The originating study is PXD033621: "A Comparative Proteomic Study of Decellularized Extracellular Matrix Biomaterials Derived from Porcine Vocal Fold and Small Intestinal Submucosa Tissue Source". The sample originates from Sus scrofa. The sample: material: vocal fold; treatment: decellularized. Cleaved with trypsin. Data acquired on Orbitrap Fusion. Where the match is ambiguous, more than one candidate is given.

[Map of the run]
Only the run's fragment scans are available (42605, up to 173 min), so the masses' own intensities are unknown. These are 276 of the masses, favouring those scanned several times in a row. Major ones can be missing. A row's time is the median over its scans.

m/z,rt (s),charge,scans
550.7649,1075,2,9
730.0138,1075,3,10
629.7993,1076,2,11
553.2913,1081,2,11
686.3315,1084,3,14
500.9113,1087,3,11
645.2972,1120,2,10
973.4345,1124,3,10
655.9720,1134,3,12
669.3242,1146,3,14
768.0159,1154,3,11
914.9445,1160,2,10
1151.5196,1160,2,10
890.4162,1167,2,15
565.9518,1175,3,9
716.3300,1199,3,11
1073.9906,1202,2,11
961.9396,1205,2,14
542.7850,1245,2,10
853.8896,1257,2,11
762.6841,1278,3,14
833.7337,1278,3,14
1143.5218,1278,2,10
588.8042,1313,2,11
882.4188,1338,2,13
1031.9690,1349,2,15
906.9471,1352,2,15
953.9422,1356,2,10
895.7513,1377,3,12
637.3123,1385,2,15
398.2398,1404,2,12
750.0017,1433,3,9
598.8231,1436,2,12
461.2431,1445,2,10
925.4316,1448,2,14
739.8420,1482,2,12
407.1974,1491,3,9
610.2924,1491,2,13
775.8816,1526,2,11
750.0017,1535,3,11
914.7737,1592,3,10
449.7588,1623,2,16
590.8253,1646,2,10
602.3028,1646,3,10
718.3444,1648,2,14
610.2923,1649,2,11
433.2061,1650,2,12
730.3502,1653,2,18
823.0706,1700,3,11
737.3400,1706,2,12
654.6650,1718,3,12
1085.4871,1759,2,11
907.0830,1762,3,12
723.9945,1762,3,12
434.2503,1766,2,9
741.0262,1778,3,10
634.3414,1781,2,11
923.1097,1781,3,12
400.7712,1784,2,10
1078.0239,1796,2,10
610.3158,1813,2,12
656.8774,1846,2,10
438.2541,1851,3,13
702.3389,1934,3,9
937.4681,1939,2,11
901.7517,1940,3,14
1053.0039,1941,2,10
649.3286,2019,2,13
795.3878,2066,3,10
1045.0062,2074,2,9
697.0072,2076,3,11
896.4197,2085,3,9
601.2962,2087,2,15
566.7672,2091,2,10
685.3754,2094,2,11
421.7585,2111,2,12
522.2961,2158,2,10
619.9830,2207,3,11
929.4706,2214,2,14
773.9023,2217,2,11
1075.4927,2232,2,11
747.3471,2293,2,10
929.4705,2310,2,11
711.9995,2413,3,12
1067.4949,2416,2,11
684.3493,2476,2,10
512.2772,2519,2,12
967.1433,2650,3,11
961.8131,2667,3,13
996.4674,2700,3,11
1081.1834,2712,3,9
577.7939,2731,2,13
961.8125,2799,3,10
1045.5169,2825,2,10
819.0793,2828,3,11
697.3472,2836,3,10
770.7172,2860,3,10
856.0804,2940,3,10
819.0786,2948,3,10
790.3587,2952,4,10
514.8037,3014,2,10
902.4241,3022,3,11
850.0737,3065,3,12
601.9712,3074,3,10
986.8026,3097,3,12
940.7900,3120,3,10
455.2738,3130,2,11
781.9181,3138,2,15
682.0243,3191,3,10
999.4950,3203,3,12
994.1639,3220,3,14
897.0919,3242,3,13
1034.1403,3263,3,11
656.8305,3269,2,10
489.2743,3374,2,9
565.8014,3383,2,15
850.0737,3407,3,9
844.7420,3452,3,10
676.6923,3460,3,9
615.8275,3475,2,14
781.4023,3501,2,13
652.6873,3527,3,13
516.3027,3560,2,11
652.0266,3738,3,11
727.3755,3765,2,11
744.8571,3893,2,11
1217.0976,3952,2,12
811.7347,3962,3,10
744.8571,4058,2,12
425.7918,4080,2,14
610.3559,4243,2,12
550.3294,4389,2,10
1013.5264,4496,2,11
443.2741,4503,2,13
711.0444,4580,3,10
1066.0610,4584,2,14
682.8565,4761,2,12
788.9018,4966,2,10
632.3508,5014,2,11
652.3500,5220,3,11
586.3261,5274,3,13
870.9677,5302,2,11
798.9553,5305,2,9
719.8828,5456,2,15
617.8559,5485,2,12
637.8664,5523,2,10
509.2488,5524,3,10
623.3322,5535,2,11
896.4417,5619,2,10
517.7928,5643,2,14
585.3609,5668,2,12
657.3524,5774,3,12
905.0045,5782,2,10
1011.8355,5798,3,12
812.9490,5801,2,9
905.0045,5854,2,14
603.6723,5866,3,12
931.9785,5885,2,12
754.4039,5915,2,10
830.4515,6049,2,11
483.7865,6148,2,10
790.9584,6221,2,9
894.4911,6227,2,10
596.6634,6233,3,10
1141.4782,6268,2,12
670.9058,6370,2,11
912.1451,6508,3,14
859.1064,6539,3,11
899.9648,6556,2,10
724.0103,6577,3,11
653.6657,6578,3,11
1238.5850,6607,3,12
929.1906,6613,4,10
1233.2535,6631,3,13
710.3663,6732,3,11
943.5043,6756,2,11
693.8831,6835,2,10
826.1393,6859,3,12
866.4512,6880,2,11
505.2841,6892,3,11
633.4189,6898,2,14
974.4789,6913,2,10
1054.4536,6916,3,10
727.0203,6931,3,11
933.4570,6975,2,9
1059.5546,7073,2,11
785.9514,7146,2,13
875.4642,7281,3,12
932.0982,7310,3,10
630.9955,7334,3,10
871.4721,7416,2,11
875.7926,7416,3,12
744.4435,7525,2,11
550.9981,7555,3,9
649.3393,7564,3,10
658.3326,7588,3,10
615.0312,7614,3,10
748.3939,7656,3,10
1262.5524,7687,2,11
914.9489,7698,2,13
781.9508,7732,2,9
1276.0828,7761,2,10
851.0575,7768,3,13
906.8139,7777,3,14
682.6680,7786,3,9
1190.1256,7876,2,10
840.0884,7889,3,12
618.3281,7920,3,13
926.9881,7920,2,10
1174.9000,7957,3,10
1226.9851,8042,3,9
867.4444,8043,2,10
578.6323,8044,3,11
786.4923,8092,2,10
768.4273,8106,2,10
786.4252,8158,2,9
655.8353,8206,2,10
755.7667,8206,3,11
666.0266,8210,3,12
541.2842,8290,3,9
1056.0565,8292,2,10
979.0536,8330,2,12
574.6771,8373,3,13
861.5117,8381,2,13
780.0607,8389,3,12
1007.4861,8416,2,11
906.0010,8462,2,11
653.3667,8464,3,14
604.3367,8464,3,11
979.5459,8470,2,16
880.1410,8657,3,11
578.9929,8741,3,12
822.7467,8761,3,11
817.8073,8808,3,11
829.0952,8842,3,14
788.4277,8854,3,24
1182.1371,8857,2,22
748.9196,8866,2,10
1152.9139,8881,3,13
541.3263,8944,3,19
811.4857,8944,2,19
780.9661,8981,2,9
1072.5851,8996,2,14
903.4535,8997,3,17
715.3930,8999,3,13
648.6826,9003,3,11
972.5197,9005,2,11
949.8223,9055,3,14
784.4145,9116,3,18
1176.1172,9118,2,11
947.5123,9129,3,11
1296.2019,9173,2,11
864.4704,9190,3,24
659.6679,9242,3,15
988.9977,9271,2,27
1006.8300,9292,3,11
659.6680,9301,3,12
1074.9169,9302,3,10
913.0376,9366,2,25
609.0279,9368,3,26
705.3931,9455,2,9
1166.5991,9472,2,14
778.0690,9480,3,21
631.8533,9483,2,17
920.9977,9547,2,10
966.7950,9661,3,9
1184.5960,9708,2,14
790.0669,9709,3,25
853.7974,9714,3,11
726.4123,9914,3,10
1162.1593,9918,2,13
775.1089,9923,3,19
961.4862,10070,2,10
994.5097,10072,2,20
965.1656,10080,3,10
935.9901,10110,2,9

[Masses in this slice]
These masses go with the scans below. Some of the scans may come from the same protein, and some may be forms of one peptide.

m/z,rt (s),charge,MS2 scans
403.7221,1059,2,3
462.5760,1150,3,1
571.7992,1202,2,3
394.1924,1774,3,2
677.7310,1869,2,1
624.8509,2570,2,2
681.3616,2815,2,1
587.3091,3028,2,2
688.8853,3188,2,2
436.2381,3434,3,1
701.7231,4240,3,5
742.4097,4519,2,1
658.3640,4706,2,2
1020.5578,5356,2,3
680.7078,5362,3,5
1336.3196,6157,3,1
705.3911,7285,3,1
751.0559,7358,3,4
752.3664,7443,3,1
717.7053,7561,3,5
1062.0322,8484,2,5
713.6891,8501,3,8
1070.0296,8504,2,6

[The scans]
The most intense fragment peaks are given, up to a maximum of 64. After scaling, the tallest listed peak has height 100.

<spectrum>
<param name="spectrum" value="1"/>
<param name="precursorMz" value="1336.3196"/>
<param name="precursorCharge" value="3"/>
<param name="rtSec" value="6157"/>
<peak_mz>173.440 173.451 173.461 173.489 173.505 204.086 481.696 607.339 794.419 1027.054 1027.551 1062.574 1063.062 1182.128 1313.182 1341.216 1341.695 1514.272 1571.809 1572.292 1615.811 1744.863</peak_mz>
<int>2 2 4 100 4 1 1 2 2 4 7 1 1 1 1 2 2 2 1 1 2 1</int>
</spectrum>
Fragment assignments: y10++ = 607.339; y13++ = 794.419; y18++ = 1027.054; y18++ M+1 = 1027.551; y19++ = 1062.574; y22++ = 1182.128; y28++ = 1514.272; y32++ = 1744.863
Possible peptides:
1. GPYSNPYSNPYSGPYPAAAPPLSAPNYPTISRPLIC(cm)R (60%)

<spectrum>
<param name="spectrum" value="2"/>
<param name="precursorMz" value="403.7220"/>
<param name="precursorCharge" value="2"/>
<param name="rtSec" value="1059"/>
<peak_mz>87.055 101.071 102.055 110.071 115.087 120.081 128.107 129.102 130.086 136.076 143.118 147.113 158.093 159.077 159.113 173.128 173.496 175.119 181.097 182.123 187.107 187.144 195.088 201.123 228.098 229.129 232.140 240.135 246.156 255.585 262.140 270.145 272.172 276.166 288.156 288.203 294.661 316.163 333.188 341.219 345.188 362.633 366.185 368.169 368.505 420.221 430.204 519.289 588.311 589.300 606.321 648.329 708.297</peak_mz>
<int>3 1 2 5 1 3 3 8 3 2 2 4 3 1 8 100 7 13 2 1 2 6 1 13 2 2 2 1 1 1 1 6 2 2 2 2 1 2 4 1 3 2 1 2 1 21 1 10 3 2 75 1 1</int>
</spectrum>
Fragment assignments: y1-NH3 = 158.093; internal SA = 159.077; internal SV-CO = 159.113; a2 = 173.128; y1 = 175.119; internal SV = 187.107; b2 = 201.123; y2-NH3 = 229.129; y2 = 246.156; b3-H2O = 270.145; b3 = 288.156; y6-H2O++ = 294.661; y3-NH3 = 316.163; y3 = 333.188; y4 = 420.221; y5 = 519.289; y6-H2O = 588.311; y6-NH3 = 589.300; y6 = 606.321
Possible peptides:
1. SISVSSAR (99%)

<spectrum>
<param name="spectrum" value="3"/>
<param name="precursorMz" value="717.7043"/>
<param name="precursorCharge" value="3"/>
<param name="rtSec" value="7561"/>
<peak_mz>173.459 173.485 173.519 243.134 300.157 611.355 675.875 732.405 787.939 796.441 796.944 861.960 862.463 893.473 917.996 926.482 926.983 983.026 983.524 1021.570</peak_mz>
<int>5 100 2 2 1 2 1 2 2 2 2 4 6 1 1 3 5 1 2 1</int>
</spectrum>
Fragment assignments: b3 = 300.157; y10++ = 611.355; y11++ = 675.875; y12++ = 732.405; y13++ = 796.441; y13++ M+1 = 796.944; y14++ = 861.960; y14++ M+1 = 862.463; y7 = 893.473; y15++ = 926.482; y15++ M+1 = 926.983; y16++ = 983.026; y16++ M+1 = 983.524; y8 = 1021.570
Possible peptides:
1. ADLEMQIESLKEELAYLR (90%)

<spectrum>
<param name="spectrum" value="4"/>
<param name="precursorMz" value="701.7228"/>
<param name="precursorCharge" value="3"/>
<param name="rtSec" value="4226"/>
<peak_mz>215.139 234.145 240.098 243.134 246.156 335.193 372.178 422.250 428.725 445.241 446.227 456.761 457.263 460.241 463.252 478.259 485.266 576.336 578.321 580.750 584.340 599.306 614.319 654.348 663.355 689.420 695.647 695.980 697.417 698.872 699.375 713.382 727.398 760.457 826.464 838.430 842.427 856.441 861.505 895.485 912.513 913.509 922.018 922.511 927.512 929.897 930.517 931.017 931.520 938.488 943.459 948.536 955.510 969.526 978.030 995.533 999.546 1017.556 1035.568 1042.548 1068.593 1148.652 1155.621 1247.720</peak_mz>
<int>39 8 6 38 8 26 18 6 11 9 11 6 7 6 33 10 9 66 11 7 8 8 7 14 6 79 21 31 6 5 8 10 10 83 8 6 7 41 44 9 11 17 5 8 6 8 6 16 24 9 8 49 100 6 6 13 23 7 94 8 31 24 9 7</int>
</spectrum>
Fragment assignments: a2 = 215.139; y2 = 234.145; b2 = 243.134; y3 = 335.193; b3 = 372.178; y8-H2O++ = 422.250; b7++ = 428.725; y4-H2O = 445.241; y4-NH3 = 446.227; a4 = 457.263; y4 = 463.252; b8++ = 478.259; b4 = 485.266; y5 = 576.336; b10++ = 578.321; b5 = 599.306; b12-H2O++ = 663.355; y6 = 689.420; b13-H2O++ = 698.872; b13-H2O++ M+1 = 699.375; b6 = 727.398; y7 = 760.457; b7-H2O = 838.430; b7 = 856.441; y8 = 861.505; y17-H2O++ = 922.018; y17-NH3++ = 922.511; a8 = 927.512; y9-H2O = 930.517; y17++ = 931.017; y17++ M+1 = 931.520; b8-NH3 = 938.488; y9 = 948.536; b8 = 955.510; y18++ = 995.533; y10-H2O = 1017.556; y10 = 1035.568; b9 = 1068.593; y11 = 1148.652; b10 = 1155.621; y12 = 1247.720
Possible peptides:
1. IEELNKEVISSTALIQTSK (99%)

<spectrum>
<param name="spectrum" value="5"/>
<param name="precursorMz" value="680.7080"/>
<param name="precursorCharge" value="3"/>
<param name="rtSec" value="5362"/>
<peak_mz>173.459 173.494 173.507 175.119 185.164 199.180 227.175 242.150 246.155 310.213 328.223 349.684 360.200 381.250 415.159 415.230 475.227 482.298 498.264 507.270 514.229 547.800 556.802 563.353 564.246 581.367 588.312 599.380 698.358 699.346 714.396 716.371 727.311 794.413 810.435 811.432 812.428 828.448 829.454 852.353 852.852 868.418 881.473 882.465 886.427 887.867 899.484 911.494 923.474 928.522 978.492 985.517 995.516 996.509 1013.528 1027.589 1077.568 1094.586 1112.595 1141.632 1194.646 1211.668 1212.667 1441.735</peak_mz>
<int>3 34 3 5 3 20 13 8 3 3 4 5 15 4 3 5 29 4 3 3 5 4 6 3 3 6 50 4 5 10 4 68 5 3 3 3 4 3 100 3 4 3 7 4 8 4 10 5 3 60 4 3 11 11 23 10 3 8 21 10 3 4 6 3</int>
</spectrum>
Fragment assignments: y1 = 175.119; a2 = 199.180; b2 = 227.175; internal LQ = 242.150; y2 = 246.155; b3-H2O = 310.213; b3 = 328.223; y6-H2O++ = 349.684; y3 = 360.200; b4-H2O = 381.250; internal DNAN = 415.159; y7++ = 415.230; y4 = 475.227; b5-H2O = 482.298; b6-H2O = 581.367; y5 = 588.312; b6 = 599.380; y6-H2O = 698.358; y6-NH3 = 699.346; y6 = 716.371; b8-H2O = 810.435; b8-H2O M+1 = 811.432; y7-NH3 = 812.428; b8 = 828.448; y7 = 829.454; b9-H2O = 881.473; b9-NH3 = 882.465; b9 = 899.484; y8-NH3 = 911.494; y8 = 928.522; b10-H2O = 995.516; b10-NH3 = 996.509; b10 = 1013.528; y9 = 1027.589; b11-H2O = 1094.586; b11 = 1112.595; y10 = 1141.632; b12-NH3 = 1194.646; b12 = 1211.668; y11 = 1212.667; y13 = 1441.735
Possible peptides:
1. ILTATVDNANVVLQIDNAR (99%)

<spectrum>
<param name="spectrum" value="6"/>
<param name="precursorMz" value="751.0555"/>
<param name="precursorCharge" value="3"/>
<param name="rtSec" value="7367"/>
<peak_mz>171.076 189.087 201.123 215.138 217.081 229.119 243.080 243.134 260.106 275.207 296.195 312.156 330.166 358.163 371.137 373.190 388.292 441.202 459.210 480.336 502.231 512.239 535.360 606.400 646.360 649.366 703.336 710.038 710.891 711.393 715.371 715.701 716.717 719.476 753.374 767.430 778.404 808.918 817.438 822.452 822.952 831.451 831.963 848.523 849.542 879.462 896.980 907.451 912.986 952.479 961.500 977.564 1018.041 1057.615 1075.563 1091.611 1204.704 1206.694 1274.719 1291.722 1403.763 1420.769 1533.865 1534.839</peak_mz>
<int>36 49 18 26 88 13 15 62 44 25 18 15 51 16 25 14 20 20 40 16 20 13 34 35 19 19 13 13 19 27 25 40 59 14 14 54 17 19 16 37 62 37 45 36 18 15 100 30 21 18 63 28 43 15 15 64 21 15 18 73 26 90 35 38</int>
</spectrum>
Fragment assignments: a2 = 189.087; internal SL = 201.123; internal LE-CO = 215.138; b2 = 217.081; internal DL = 229.119; internal LE = 243.134; internal MQ = 260.106; y2 = 275.207; b3-H2O = 312.156; b3 = 330.166; internal DLE = 358.163; internal MQI = 373.190; y3 = 388.292; b4-H2O = 441.202; b4 = 459.210; internal LEMQ = 502.231; y4 = 535.360; y5 = 606.400; y11++ = 646.360; y12++ = 710.891; y12++ M+1 = 711.393; y6 = 719.476; y13++ = 767.430; y14-H2O++ = 822.452; y14-NH3++ = 822.952; y14++ = 831.451; y7 = 848.523; y15++ = 896.980; y16++ = 961.500; y8 = 977.564; y17++ = 1018.041; y18++ = 1075.563; y9 = 1091.611; y10 = 1204.704; y11-NH3 = 1274.719; y11 = 1291.722; y12-NH3 = 1403.763; y12 = 1420.769; y13 = 1533.865
Possible peptides:
1. TDLEMQIESLNEELAFLKK (99%)

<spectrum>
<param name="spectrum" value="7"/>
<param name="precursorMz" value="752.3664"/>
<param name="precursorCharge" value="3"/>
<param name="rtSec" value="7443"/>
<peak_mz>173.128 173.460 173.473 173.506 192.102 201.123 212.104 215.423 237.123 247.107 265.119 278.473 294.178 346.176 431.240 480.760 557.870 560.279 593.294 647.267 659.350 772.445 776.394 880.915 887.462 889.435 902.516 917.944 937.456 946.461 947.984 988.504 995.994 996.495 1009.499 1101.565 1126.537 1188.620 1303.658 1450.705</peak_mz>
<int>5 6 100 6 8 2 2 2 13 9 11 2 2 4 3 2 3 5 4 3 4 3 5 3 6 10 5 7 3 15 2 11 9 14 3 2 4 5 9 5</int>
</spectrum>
Fragment assignments: internal TV-CO = 173.128; internal TV = 201.123; internal GGP = 212.104; a2 = 237.123; b2-H2O = 247.107; b2 = 265.119; y2 = 294.178; b3-H2O = 346.176; y3 = 431.240; y4 = 560.279; y5 = 659.350; y6 = 772.445; y13++ = 776.394; y15-NH3++ = 880.915; y7 = 887.462; y15++ = 889.435; y16++ = 917.944; y17-H2O++ = 937.456; y17++ = 946.461; y8 = 988.504; y18++ = 995.994; y18++ M+1 = 996.495; y10 = 1188.620; y11 = 1303.658; y12 = 1450.705
Possible peptides:
1. YTVGGPETFDSLTDLVEHFK (99%)

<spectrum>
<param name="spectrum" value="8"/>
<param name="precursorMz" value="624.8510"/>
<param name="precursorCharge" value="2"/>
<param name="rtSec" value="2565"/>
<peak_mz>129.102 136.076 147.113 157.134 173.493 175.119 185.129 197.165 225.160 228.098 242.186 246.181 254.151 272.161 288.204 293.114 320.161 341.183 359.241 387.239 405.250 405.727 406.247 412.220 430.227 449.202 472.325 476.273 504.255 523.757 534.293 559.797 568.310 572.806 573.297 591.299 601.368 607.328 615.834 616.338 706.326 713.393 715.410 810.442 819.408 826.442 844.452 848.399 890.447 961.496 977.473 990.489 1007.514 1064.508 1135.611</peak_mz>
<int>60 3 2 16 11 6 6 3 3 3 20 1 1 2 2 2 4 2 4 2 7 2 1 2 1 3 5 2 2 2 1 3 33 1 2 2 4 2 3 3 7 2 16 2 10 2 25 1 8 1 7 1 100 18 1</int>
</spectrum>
Fragment assignments: immonium Y = 136.076; internal LA-CO = 157.134; y1 = 175.119; internal LA = 185.129; b2-NH3 = 225.160; b2 = 242.186; y2 = 288.204; internal YE = 293.114; y3 = 359.241; b3-H2O = 387.239; b3 = 405.250; y4 = 472.325; b4 = 534.293; y9-NH3++ = 559.797; y9++ = 568.310; y5 = 601.368; prec-NH3++ = 616.338; y6 = 715.410; y7-H2O = 826.442; y7 = 844.452; b8 = 961.496; y8-NH3 = 990.489; y8 = 1007.514; y9 = 1135.611
Possible peptides:
1. LKYENELALR (99%)

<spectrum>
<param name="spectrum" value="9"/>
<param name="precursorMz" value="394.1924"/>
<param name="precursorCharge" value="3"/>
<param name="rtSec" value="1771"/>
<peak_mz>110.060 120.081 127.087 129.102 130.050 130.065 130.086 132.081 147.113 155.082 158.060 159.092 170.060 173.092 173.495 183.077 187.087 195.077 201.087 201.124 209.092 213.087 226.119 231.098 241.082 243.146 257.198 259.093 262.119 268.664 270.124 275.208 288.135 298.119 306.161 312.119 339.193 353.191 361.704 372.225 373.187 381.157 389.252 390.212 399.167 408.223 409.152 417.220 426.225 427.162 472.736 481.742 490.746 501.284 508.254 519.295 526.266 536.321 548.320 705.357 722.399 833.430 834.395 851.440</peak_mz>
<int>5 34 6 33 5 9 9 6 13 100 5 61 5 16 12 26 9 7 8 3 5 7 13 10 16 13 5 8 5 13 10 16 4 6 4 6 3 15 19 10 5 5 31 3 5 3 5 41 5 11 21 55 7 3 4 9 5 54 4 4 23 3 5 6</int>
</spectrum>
Fragment assignments: immonium F = 120.081; y1-H2O = 129.102; y1-NH3 = 130.086; y1 = 147.113; immonium W = 159.092; a2 = 173.092; b2-H2O = 183.077; b2 = 201.087; internal EE-CO = 231.098; internal EE-H2O = 241.082; internal NK = 243.146; y2-H2O = 257.198; internal EE = 259.093; internal FN = 262.119; y4++ = 268.664; y2 = 275.208; b3-H2O = 312.119; y5-NH3++ = 353.191; y5++ = 361.704; y3-NH3 = 372.225; y3 = 389.252; internal FNK = 390.212; y6-H2O++ = 417.220; y6++ = 426.225; y7-H2O++ = 481.742; y7++ = 490.746; y4-NH3 = 519.295; y8++ = 526.266; y4 = 536.321; y5 = 722.399; y6-H2O = 833.430; y6 = 851.440
Possible peptides:
1. EAEEWFNKK (99%)

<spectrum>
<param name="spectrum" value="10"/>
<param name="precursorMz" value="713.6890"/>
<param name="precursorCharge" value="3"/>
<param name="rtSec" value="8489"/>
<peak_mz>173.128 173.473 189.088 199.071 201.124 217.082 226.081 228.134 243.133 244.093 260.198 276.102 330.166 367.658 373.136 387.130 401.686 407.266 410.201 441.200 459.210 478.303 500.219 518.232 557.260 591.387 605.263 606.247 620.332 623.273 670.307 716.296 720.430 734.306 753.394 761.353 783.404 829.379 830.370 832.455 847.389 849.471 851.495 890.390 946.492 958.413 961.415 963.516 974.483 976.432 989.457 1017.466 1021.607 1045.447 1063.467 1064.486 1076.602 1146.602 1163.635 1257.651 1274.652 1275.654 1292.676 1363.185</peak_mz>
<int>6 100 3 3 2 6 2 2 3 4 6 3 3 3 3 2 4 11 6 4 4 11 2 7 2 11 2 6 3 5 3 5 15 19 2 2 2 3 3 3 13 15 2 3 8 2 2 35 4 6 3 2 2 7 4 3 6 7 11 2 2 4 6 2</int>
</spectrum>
Compared with scan 6, this peptide measures about 112.10 Da lighter. The peaks in common include scan 6's b2, b3 and b4.
Fragment assignments: internal SL-CO = 173.128; a2 = 189.088; b2-H2O = 199.071; internal SL = 201.124; b2 = 217.082; internal NE-H2O = 226.081; internal LN = 228.134; internal LE = 243.133; internal NE = 244.093; y2 = 260.198; internal M(ox)Q = 276.102; b3 = 330.166; internal NEE = 373.136; y3 = 407.266; b4-H2O = 441.200; b4 = 459.210; y4 = 478.303; internal LEM(ox)Q = 518.232; y5 = 591.387; b5 = 606.247; b6-CH4SO = 670.307; b6-H2O = 716.296; y6 = 720.430; b6 = 734.306; b7-H2O = 829.379; b7-NH3 = 830.370; y7-NH3 = 832.455; b7 = 847.389; y7 = 849.471; y8-NH3 = 946.492; b8-H2O = 958.413; y8 = 963.516; b8 = 976.432; b9-H2O = 1045.447; b9 = 1063.467; y9 = 1076.602; y10-NH3 = 1146.602; y10 = 1163.635; y11-NH3 = 1275.654; y11 = 1292.676
Possible peptides:
1. TDLEM(ox)QIESLNEELAFLK (99%)

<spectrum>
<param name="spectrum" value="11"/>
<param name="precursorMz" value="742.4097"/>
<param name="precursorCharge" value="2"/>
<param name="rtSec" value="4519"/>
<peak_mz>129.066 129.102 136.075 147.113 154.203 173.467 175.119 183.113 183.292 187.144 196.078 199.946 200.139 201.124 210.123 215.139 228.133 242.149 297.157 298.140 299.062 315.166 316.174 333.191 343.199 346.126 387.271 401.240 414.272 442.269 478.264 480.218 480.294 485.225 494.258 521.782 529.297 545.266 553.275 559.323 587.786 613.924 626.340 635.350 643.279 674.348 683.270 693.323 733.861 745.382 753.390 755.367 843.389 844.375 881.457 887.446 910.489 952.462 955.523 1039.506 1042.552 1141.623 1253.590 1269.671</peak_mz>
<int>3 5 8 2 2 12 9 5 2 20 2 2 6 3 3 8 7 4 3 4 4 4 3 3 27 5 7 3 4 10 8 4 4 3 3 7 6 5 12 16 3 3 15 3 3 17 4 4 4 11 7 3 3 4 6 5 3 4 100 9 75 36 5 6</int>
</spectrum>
Fragment assignments: y1 = 175.119; a2 = 187.144; internal QV-CO = 200.139; b2 = 215.139; internal QV = 228.133; internal LQ = 242.149; internal QVS-H2O = 297.157; internal QVS = 315.166; b3 = 343.199; y3 = 387.271; a4 = 414.272; b4 = 442.269; y9++ = 478.264; y10++ = 521.782; b5 = 529.297; y5 = 559.323; b6 = 626.340; y12++ = 635.350; y6 = 674.348; y7 = 745.382; y9 = 955.523; y10 = 1042.552; y11 = 1141.623; y12 = 1269.671
Possible peptides:
1. TLQVSPLAN(deam)GDLVR (99%)

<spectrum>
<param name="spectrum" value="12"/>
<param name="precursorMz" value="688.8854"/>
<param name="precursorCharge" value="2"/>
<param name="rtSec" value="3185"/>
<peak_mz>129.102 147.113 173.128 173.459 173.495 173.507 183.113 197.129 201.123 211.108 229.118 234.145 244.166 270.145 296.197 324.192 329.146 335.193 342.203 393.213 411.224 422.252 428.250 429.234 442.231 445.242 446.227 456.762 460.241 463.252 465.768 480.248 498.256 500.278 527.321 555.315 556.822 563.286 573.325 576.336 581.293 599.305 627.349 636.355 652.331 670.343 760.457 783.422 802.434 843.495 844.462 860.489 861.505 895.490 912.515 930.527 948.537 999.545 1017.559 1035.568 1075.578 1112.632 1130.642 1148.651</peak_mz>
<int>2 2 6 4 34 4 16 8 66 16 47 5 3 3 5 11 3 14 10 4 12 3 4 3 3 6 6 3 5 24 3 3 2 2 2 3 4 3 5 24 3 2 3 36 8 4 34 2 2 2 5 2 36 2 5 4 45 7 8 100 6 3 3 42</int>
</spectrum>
Compared with scan 4, this peptide measures about 726.39 Da lighter. Shared peaks include scan 4's y3, y4, y5, y7, y8, y9, y10 and y11. Moved by the same mass: that scan's b8 to 229.118 (b2 here), b9 to 342.203 (b3 here), b10 to 429.234 (b4 here).
Fragment assignments: y1-H2O = 129.102; y1 = 147.113; a2 = 201.123; b2-H2O = 211.108; b2 = 229.118; y2 = 234.145; b3-H2O = 324.192; y3 = 335.193; b3 = 342.203; b4-H2O = 411.224; y8-H2O++ = 422.252; b4 = 429.234; y4-H2O = 445.242; y4-NH3 = 446.227; y4 = 463.252; y9-H2O++ = 465.768; b5-H2O = 498.256; y5 = 576.336; b6-H2O = 599.305; b7-H2O = 670.343; y7 = 760.457; b8-H2O = 783.422; y8-H2O = 843.495; y8 = 861.505; y9-H2O = 930.527; y9 = 948.537; y10-H2O = 1017.559; y10 = 1035.568; y11-H2O = 1130.642; y11 = 1148.651
Possible peptides:
1. EVISSTALIQTSK (99%)

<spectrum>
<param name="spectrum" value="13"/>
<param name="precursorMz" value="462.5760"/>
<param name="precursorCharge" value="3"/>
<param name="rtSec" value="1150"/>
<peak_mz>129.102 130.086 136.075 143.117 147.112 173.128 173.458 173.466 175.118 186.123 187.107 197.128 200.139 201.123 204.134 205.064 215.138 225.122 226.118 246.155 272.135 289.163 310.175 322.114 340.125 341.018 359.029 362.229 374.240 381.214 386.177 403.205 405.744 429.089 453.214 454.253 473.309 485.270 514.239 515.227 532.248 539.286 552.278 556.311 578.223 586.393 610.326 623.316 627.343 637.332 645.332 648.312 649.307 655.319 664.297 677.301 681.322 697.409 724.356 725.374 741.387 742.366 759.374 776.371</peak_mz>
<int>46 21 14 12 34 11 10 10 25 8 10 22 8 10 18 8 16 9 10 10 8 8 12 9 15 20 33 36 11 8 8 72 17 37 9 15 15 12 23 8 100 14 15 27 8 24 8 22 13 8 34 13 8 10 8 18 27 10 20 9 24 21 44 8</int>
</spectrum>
Fragment assignments: y1 = 175.118; b2-H2O = 226.118; y2-NH3 = 272.135; y2 = 289.163; y3-NH3 = 386.177; y3 = 403.205; b4 = 485.270; y4-H2O = 514.239; y4-NH3 = 515.227; y4 = 532.248; b5-NH3 = 539.286; b5 = 556.311; b6-NH3 = 610.326; b6 = 627.343; y5 = 645.332; b7-NH3 = 724.356; b7 = 741.387; y6 = 759.374
Possible peptides:
1. DKIQAANIENNR (99%)

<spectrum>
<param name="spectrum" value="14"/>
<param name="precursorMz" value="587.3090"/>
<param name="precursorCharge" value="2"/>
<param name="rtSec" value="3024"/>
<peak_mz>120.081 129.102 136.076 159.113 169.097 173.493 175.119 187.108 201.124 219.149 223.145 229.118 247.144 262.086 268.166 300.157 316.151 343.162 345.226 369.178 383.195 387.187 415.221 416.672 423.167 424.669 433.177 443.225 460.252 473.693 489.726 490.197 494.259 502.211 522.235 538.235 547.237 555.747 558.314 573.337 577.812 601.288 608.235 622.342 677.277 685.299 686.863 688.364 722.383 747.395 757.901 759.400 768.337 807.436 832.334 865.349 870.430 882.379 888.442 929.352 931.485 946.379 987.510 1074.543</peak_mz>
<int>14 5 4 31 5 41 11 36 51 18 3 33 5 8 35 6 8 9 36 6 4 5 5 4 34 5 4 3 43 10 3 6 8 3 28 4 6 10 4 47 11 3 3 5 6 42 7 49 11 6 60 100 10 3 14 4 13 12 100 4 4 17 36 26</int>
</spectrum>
Fragment assignments: a2 = 159.113; b2-H2O = 169.097; y1 = 175.119; b2 = 187.108; internal VE-CO = 201.124; internal VE = 229.118; b3-H2O = 268.166; internal VEA = 300.157; internal SVE = 316.151; y3 = 345.226; internal SVEA = 387.187; b4 = 415.221; y4-NH3 = 443.225; y4 = 460.252; y9++ = 494.259; y5 = 573.337; b6 = 601.288; y6 = 688.364; y7 = 759.400; y8-H2O = 870.430; y8 = 888.442; y9 = 987.510; y10 = 1074.543
Possible peptides:
1. VSVEADIN(deam)GLR (99%)

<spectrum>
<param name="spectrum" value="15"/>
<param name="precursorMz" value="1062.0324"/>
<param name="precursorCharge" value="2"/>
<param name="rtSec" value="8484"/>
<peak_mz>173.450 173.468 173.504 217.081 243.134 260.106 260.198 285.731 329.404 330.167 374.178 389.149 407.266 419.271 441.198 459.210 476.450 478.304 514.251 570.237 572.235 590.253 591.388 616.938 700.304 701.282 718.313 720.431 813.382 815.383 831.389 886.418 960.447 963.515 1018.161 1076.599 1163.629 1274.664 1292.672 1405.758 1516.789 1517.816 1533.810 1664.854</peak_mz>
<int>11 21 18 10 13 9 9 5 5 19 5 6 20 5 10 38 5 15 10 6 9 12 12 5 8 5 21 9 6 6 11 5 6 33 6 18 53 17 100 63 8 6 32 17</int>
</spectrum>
Compared with scan 10, the neutral mass is about 15.99 Da lighter. Recurring here: scan 10's y3, y4, y5, y6, y8, y9, y10 and y11. Moved by the same mass: that scan's b5 to 590.253, b6 to 718.313, b7 to 831.389, b8 to 960.447.
Fragment assignments: b2 = 217.081; internal LE = 243.134; internal MQ = 260.106; y2 = 260.198; b3 = 330.167; internal LEM = 374.178; internal EMQ = 389.149; y3 = 407.266; b4-H2O = 441.198; b4 = 459.210; y4 = 478.304; b5-H2O = 572.235; b5 = 590.253; y5 = 591.388; b6-H2O = 700.304; b6-NH3 = 701.282; b6 = 718.313; y6 = 720.431; b7-H2O = 813.382; b7 = 831.389; b8 = 960.447; y8 = 963.515; y9 = 1076.599; y10 = 1163.629; y11-H2O = 1274.664; y11 = 1292.672; y12 = 1405.758; y13-NH3 = 1516.789; y13 = 1533.810; y14 = 1664.854
Possible peptides:
1. TDLEMQIESLNEELAFLK (99%)

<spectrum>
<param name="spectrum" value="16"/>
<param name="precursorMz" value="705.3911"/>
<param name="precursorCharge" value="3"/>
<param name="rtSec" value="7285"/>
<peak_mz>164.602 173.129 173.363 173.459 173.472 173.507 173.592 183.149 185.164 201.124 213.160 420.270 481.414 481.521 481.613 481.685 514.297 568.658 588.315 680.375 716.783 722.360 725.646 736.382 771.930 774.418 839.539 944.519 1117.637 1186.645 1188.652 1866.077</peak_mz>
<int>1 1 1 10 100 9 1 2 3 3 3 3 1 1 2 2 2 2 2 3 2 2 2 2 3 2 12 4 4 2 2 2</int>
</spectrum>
Fragment assignments: a2 = 185.164; b2 = 213.160; y8++ = 420.270; y8 = 839.539; y10 = 1117.637; y11 = 1188.652
Possible peptides:
1. VLC(cm)PIIQTADYPINLAAIK (60%)

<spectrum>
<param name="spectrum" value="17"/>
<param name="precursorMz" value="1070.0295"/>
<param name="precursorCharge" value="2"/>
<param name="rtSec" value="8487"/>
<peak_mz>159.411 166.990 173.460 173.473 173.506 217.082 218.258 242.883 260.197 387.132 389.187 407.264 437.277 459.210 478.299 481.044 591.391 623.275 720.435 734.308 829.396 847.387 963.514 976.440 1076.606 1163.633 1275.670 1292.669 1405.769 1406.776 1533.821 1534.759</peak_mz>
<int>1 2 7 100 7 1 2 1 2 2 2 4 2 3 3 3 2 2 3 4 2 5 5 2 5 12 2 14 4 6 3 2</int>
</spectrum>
The same neutral mass as scan 10, at another charge and at about the same time. The peaks in common include scan 10's y3, y4, y5, y6, y8, y9, y10 and y11.
Fragment assignments: b2 = 217.082; y2 = 260.197; internal M(ox)QI = 389.187; y3 = 407.264; b4 = 459.210; y4 = 478.299; y5 = 591.391; y6 = 720.435; b6 = 734.308; b7 = 847.387; y8 = 963.514; b8 = 976.440; y9 = 1076.606; y10 = 1163.633; y11-NH3 = 1275.670; y11 = 1292.669; y12 = 1405.769; y12 M+1 = 1406.776; y13 = 1533.821
Possible peptides:
1. TDLEM(ox)QIESLNEELAFLK (99%)

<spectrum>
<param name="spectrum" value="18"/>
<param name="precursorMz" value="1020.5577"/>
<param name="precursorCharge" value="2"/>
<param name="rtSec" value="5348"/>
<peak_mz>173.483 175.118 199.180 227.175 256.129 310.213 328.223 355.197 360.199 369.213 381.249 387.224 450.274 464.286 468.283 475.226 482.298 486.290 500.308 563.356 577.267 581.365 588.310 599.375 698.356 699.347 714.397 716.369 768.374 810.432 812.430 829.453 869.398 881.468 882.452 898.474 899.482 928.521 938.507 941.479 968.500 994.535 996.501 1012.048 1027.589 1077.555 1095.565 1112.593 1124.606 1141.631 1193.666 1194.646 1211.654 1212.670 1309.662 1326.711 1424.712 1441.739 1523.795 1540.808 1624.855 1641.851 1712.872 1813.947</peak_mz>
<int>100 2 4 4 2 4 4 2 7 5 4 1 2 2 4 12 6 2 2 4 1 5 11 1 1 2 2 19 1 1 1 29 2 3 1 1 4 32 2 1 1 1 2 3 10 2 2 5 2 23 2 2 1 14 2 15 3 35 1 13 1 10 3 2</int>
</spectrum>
Same neutral mass as scan 5, at another charge and at about the same time. Recurring here: scan 5's y5, y6, y7, y8, y9, y10, y11 and y13.
Fragment assignments: y1 = 175.118; a2 = 199.180; b2 = 227.175; b3-H2O = 310.213; b3 = 328.223; y3 = 360.199; b4-H2O = 381.249; internal LTAT = 387.224; y4 = 475.226; b5-H2O = 482.298; b5 = 500.308; b6-H2O = 581.365; y5 = 588.310; b6 = 599.375; y6-H2O = 698.356; y6-NH3 = 699.347; b7 = 714.397; y6 = 716.369; b8-H2O = 810.432; y7-NH3 = 812.430; y7 = 829.453; b9-H2O = 881.468; b9-NH3 = 882.452; y17-H2O++ = 898.474; b9 = 899.482; y8 = 928.521; b10-NH3 = 996.501; prec-NH3++ = 1012.048; y9 = 1027.589; b11-NH3 = 1095.565; b11 = 1112.593; y10-NH3 = 1124.606; y10 = 1141.631; b12-NH3 = 1194.646; b12 = 1211.654; y11 = 1212.670; y12 = 1326.711; y13-NH3 = 1424.712; y13 = 1441.739; y14 = 1540.808; y15 = 1641.851; y17 = 1813.947
Possible peptides:
1. ILTATVDNANVVLQIDNAR (99%)

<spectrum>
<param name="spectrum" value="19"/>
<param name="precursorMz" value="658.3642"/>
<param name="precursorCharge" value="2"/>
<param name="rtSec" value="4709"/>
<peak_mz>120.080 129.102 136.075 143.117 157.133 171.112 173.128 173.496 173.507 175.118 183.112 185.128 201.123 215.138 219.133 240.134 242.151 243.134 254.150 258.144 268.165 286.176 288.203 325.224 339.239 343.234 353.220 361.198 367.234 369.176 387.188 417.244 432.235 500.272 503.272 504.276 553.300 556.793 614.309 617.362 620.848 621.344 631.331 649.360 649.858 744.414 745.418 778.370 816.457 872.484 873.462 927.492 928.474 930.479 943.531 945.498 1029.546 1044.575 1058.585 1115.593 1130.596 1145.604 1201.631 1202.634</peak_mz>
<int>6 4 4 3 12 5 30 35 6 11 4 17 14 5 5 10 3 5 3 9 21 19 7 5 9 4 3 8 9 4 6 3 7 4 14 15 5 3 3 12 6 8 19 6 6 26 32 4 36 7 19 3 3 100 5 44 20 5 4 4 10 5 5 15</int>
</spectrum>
Fragment assignments: a2 = 143.117; b2 = 171.112; y1 = 175.118; b3-H2O = 240.134; b3 = 258.144; y2 = 288.203; b4-H2O = 353.220; internal GSIE = 387.188; y3 = 417.244; b5 = 500.272; y4 = 504.276; b6-H2O = 553.300; y5 = 617.362; prec-H2O++ = 649.360; prec-NH3++ = 649.858; y6 = 745.418; y7 = 816.457; y8-H2O = 927.492; y8-NH3 = 928.474; y8 = 945.498; y9 = 1058.585; y10 = 1145.604; y11 = 1202.634
Possible peptides:
1. IGSIEAQLSELR (99%)

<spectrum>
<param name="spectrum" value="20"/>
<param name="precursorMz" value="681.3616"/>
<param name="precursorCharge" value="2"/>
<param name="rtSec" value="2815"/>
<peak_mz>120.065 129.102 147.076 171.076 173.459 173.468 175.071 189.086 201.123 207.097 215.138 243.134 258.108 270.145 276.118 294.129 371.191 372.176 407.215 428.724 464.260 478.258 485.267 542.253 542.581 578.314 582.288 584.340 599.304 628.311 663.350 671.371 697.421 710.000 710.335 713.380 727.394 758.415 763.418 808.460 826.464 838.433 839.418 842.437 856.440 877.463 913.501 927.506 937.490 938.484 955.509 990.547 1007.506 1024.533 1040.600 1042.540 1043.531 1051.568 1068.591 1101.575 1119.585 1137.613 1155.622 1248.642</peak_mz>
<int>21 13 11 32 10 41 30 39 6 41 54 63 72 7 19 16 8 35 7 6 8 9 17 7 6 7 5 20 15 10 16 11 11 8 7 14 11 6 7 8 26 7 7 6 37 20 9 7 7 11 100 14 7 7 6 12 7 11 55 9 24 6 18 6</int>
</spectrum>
Against scan 4, this peptide measures about 741.44 Da lighter. Recurring here: scan 4's b6, b7, b7++, b8, b8++, b9, b10 and b10++. Moved by the same mass: scan 4's y8 to 120.065 (y1 here), y9 to 207.097 (y2 here), y10 to 294.129 (y3 here), y11 to 407.215 (y4 here).
Fragment assignments: y1 = 120.065; internal SS-CO = 147.076; internal SS = 175.071; y2-H2O = 189.086; internal IS = 201.123; y2 = 207.097; a2 = 215.138; b2 = 243.134; y3-H2O = 276.118; y3 = 294.129; b3 = 372.176; y4 = 407.215; b7++ = 428.724; b8++ = 478.258; b4 = 485.267; b10++ = 578.314; b5 = 599.304; b6 = 727.394; y7 = 763.418; b7-H2O = 838.433; b7-NH3 = 839.418; b7 = 856.440; y8 = 877.463; b8-H2O = 937.490; b8-NH3 = 938.484; b8 = 955.509; y9 = 990.547; a9 = 1040.600; b9-NH3 = 1051.568; b9 = 1068.591; y10-H2O = 1101.575; y10 = 1119.585; b10-H2O = 1137.613; b10 = 1155.622; y11 = 1248.642
Possible peptides:
1. IEELNKEVISST (99%)

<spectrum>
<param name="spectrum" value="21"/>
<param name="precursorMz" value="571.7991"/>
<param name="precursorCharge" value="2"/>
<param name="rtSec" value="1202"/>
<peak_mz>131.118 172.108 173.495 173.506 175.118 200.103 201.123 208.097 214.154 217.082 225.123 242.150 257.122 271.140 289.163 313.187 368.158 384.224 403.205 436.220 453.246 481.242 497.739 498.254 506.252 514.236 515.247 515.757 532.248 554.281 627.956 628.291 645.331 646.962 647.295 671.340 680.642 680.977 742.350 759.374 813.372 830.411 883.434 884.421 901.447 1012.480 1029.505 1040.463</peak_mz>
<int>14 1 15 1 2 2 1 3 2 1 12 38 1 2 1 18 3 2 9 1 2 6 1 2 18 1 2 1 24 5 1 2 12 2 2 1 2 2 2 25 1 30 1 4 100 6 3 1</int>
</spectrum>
Compared with scan 13, the neutral mass is about 243.12 Da lighter. Shared peaks include scan 13's y1, y2, y3, y4, y5 and y6. Moved by the same mass: scan 13's b4 to 242.150 (b2 here), b5 to 313.187 (b3 here), b6 to 384.224 (b4 here).
Fragment assignments: internal QA-CO = 172.108; y1 = 175.118; internal QA = 200.103; a2 = 214.154; b2-NH3 = 225.123; b2 = 242.150; internal AAN = 257.122; internal QAA = 271.140; y2 = 289.163; b3 = 313.187; b4 = 384.224; y3 = 403.205; b5-NH3 = 481.242; y9-H2O++ = 506.252; y4-H2O = 514.236; y4 = 532.248; y5 = 645.331; y6-NH3 = 742.350; y6 = 759.374; y7 = 830.411; y8-H2O = 883.434; y8-NH3 = 884.421; y8 = 901.447; y9-NH3 = 1012.480; y9 = 1029.505
Possible peptides:
1. IQAANIENNR (99%)

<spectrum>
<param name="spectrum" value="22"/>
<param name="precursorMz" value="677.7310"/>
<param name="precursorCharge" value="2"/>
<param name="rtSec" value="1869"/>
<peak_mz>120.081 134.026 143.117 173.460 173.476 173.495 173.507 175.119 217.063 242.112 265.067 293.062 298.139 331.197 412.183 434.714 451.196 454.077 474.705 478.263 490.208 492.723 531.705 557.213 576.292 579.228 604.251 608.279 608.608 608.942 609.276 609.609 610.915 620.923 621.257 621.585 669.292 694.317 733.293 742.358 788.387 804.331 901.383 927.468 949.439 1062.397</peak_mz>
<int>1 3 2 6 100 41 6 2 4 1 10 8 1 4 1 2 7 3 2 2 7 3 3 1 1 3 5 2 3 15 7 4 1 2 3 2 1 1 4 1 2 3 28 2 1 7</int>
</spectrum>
Fragment assignments: a1 = 134.026; y1 = 175.119; a2 = 265.067; b2 = 293.062; internal PAE = 298.139; internal PAEN = 412.183; y8++ = 451.196; b3 = 454.077; y4 = 490.208; y9++ = 531.705; y5 = 604.251; y6 = 733.293; y7 = 804.331; y8 = 901.383; y9 = 1062.397
Possible peptides:
1. C(cm)MC(cm)PAENPGC(cm)R (99%)

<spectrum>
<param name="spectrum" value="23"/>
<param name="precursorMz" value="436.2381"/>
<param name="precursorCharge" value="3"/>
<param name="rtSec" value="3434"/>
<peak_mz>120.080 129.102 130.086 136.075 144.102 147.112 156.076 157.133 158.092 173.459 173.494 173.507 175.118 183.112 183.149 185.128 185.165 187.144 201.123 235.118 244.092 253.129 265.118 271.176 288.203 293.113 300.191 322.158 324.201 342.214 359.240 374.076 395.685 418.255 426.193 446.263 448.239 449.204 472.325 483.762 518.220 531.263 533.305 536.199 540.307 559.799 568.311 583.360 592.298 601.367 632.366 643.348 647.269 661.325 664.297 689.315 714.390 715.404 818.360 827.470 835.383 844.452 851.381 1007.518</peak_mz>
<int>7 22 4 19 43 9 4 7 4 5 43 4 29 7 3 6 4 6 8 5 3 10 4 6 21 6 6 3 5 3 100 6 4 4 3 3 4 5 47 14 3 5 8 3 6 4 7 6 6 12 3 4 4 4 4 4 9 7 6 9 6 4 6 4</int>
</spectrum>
Against scan 8, the neutral mass is about 58.01 Da heavier. Recurring here: scan 8's y1, y2, y3, y4, y5, y6, y7 and y8. Moved by the same mass: scan 8's b2 to 300.191, b4 to 592.298.
Fragment assignments: immonium Y = 136.075; internal LA-CO = 157.133; y1-NH3 = 158.092; y1 = 175.118; internal LA = 185.128; internal EN = 244.092; internal YE-CO = 265.118; y2-NH3 = 271.176; y2 = 288.203; internal YE = 293.113; b2 = 300.191; y3-NH3 = 342.214; y3 = 359.240; y4 = 472.325; internal YENE = 536.199; y5-H2O = 583.360; b4 = 592.298; y5 = 601.367; b5-NH3 = 689.315; y6 = 715.404; b6-NH3 = 818.360; b6 = 835.383; y7 = 844.452; y8 = 1007.518
Possible peptides:
1. LK(cm)YENELALR (65%)

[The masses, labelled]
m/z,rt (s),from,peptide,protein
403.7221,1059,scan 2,SISVSSAR,a variant or close relative of KRT19
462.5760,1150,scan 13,DKIQAANIENNR,KRT19 (or a close relative)
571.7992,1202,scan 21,IQAANIENNR,KRT19 (or a close relative)
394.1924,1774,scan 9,EAEEWFNKK,KRT19 (or a close relative)
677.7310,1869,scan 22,C(cm)MC(cm)PAENPGC(cm)R,FBLN5
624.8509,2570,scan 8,LKYENELALR,a variant or close relative of KRT19
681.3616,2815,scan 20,IEELNKEVISST,KRT19 (or a close relative)
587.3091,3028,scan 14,VSVEADIN(deam)GLR,a variant or close relative of KRT19
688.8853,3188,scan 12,EVISSTALIQTSK,KRT19 (or a close relative)
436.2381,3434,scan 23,LK(cm)YENELALR (uncertain),"a variant or close relative of KRT19, if the peptide is right"
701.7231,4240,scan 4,IEELNKEVISSTALIQTSK,KRT19 (or a close relative)
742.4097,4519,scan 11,TLQVSPLAN(deam)GDLVR,PTPN6
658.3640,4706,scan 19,IGSIEAQLSELR,KRT19 (or a close relative)
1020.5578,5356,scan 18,ILTATVDNANVVLQIDNAR,a variant or close relative of KRT19
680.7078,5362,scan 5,ILTATVDNANVVLQIDNAR,a variant or close relative of KRT19
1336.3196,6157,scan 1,GPYSNPYSNPYSGPYPAAAPPLSAPNYPTISRPLIC(cm)R (uncertain),"FBLN5, if the peptide is right"
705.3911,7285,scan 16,VLC(cm)PIIQTADYPINLAAIK (uncertain),"CLASP1, if the peptide is right"
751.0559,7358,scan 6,TDLEMQIESLNEELAFLKK,KRT19 (or a close relative)
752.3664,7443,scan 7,YTVGGPETFDSLTDLVEHFK,PTPN6
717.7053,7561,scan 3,ADLEMQIESLKEELAYLR,a variant or close relative of KRT19
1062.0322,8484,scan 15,TDLEMQIESLNEELAFLK,KRT19 (or a close relative)
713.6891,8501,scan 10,TDLEM(ox)QIESLNEELAFLK,KRT19 (or a close relative)
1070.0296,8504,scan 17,TDLEM(ox)QIESLNEELAFLK,KRT19 (or a close relative)

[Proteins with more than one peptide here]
- Scans 2, 3, 4, 5, 6, 8, 9, 10, 12, 13, 14, 15, 17, 18, 19, 20 and 21: 14 peptides of Keratin 19 (KRT19, A0A8D1DHP1) or of its close relatives. Scan 23 may belong here too.
- Scans 7 and 11: 2 peptides of Tyrosine-protein phosphatase non-receptor type (PTPN6, A0A4X1UZI4). These scans cover residues 215-234 and 433-446 of its 634 residues.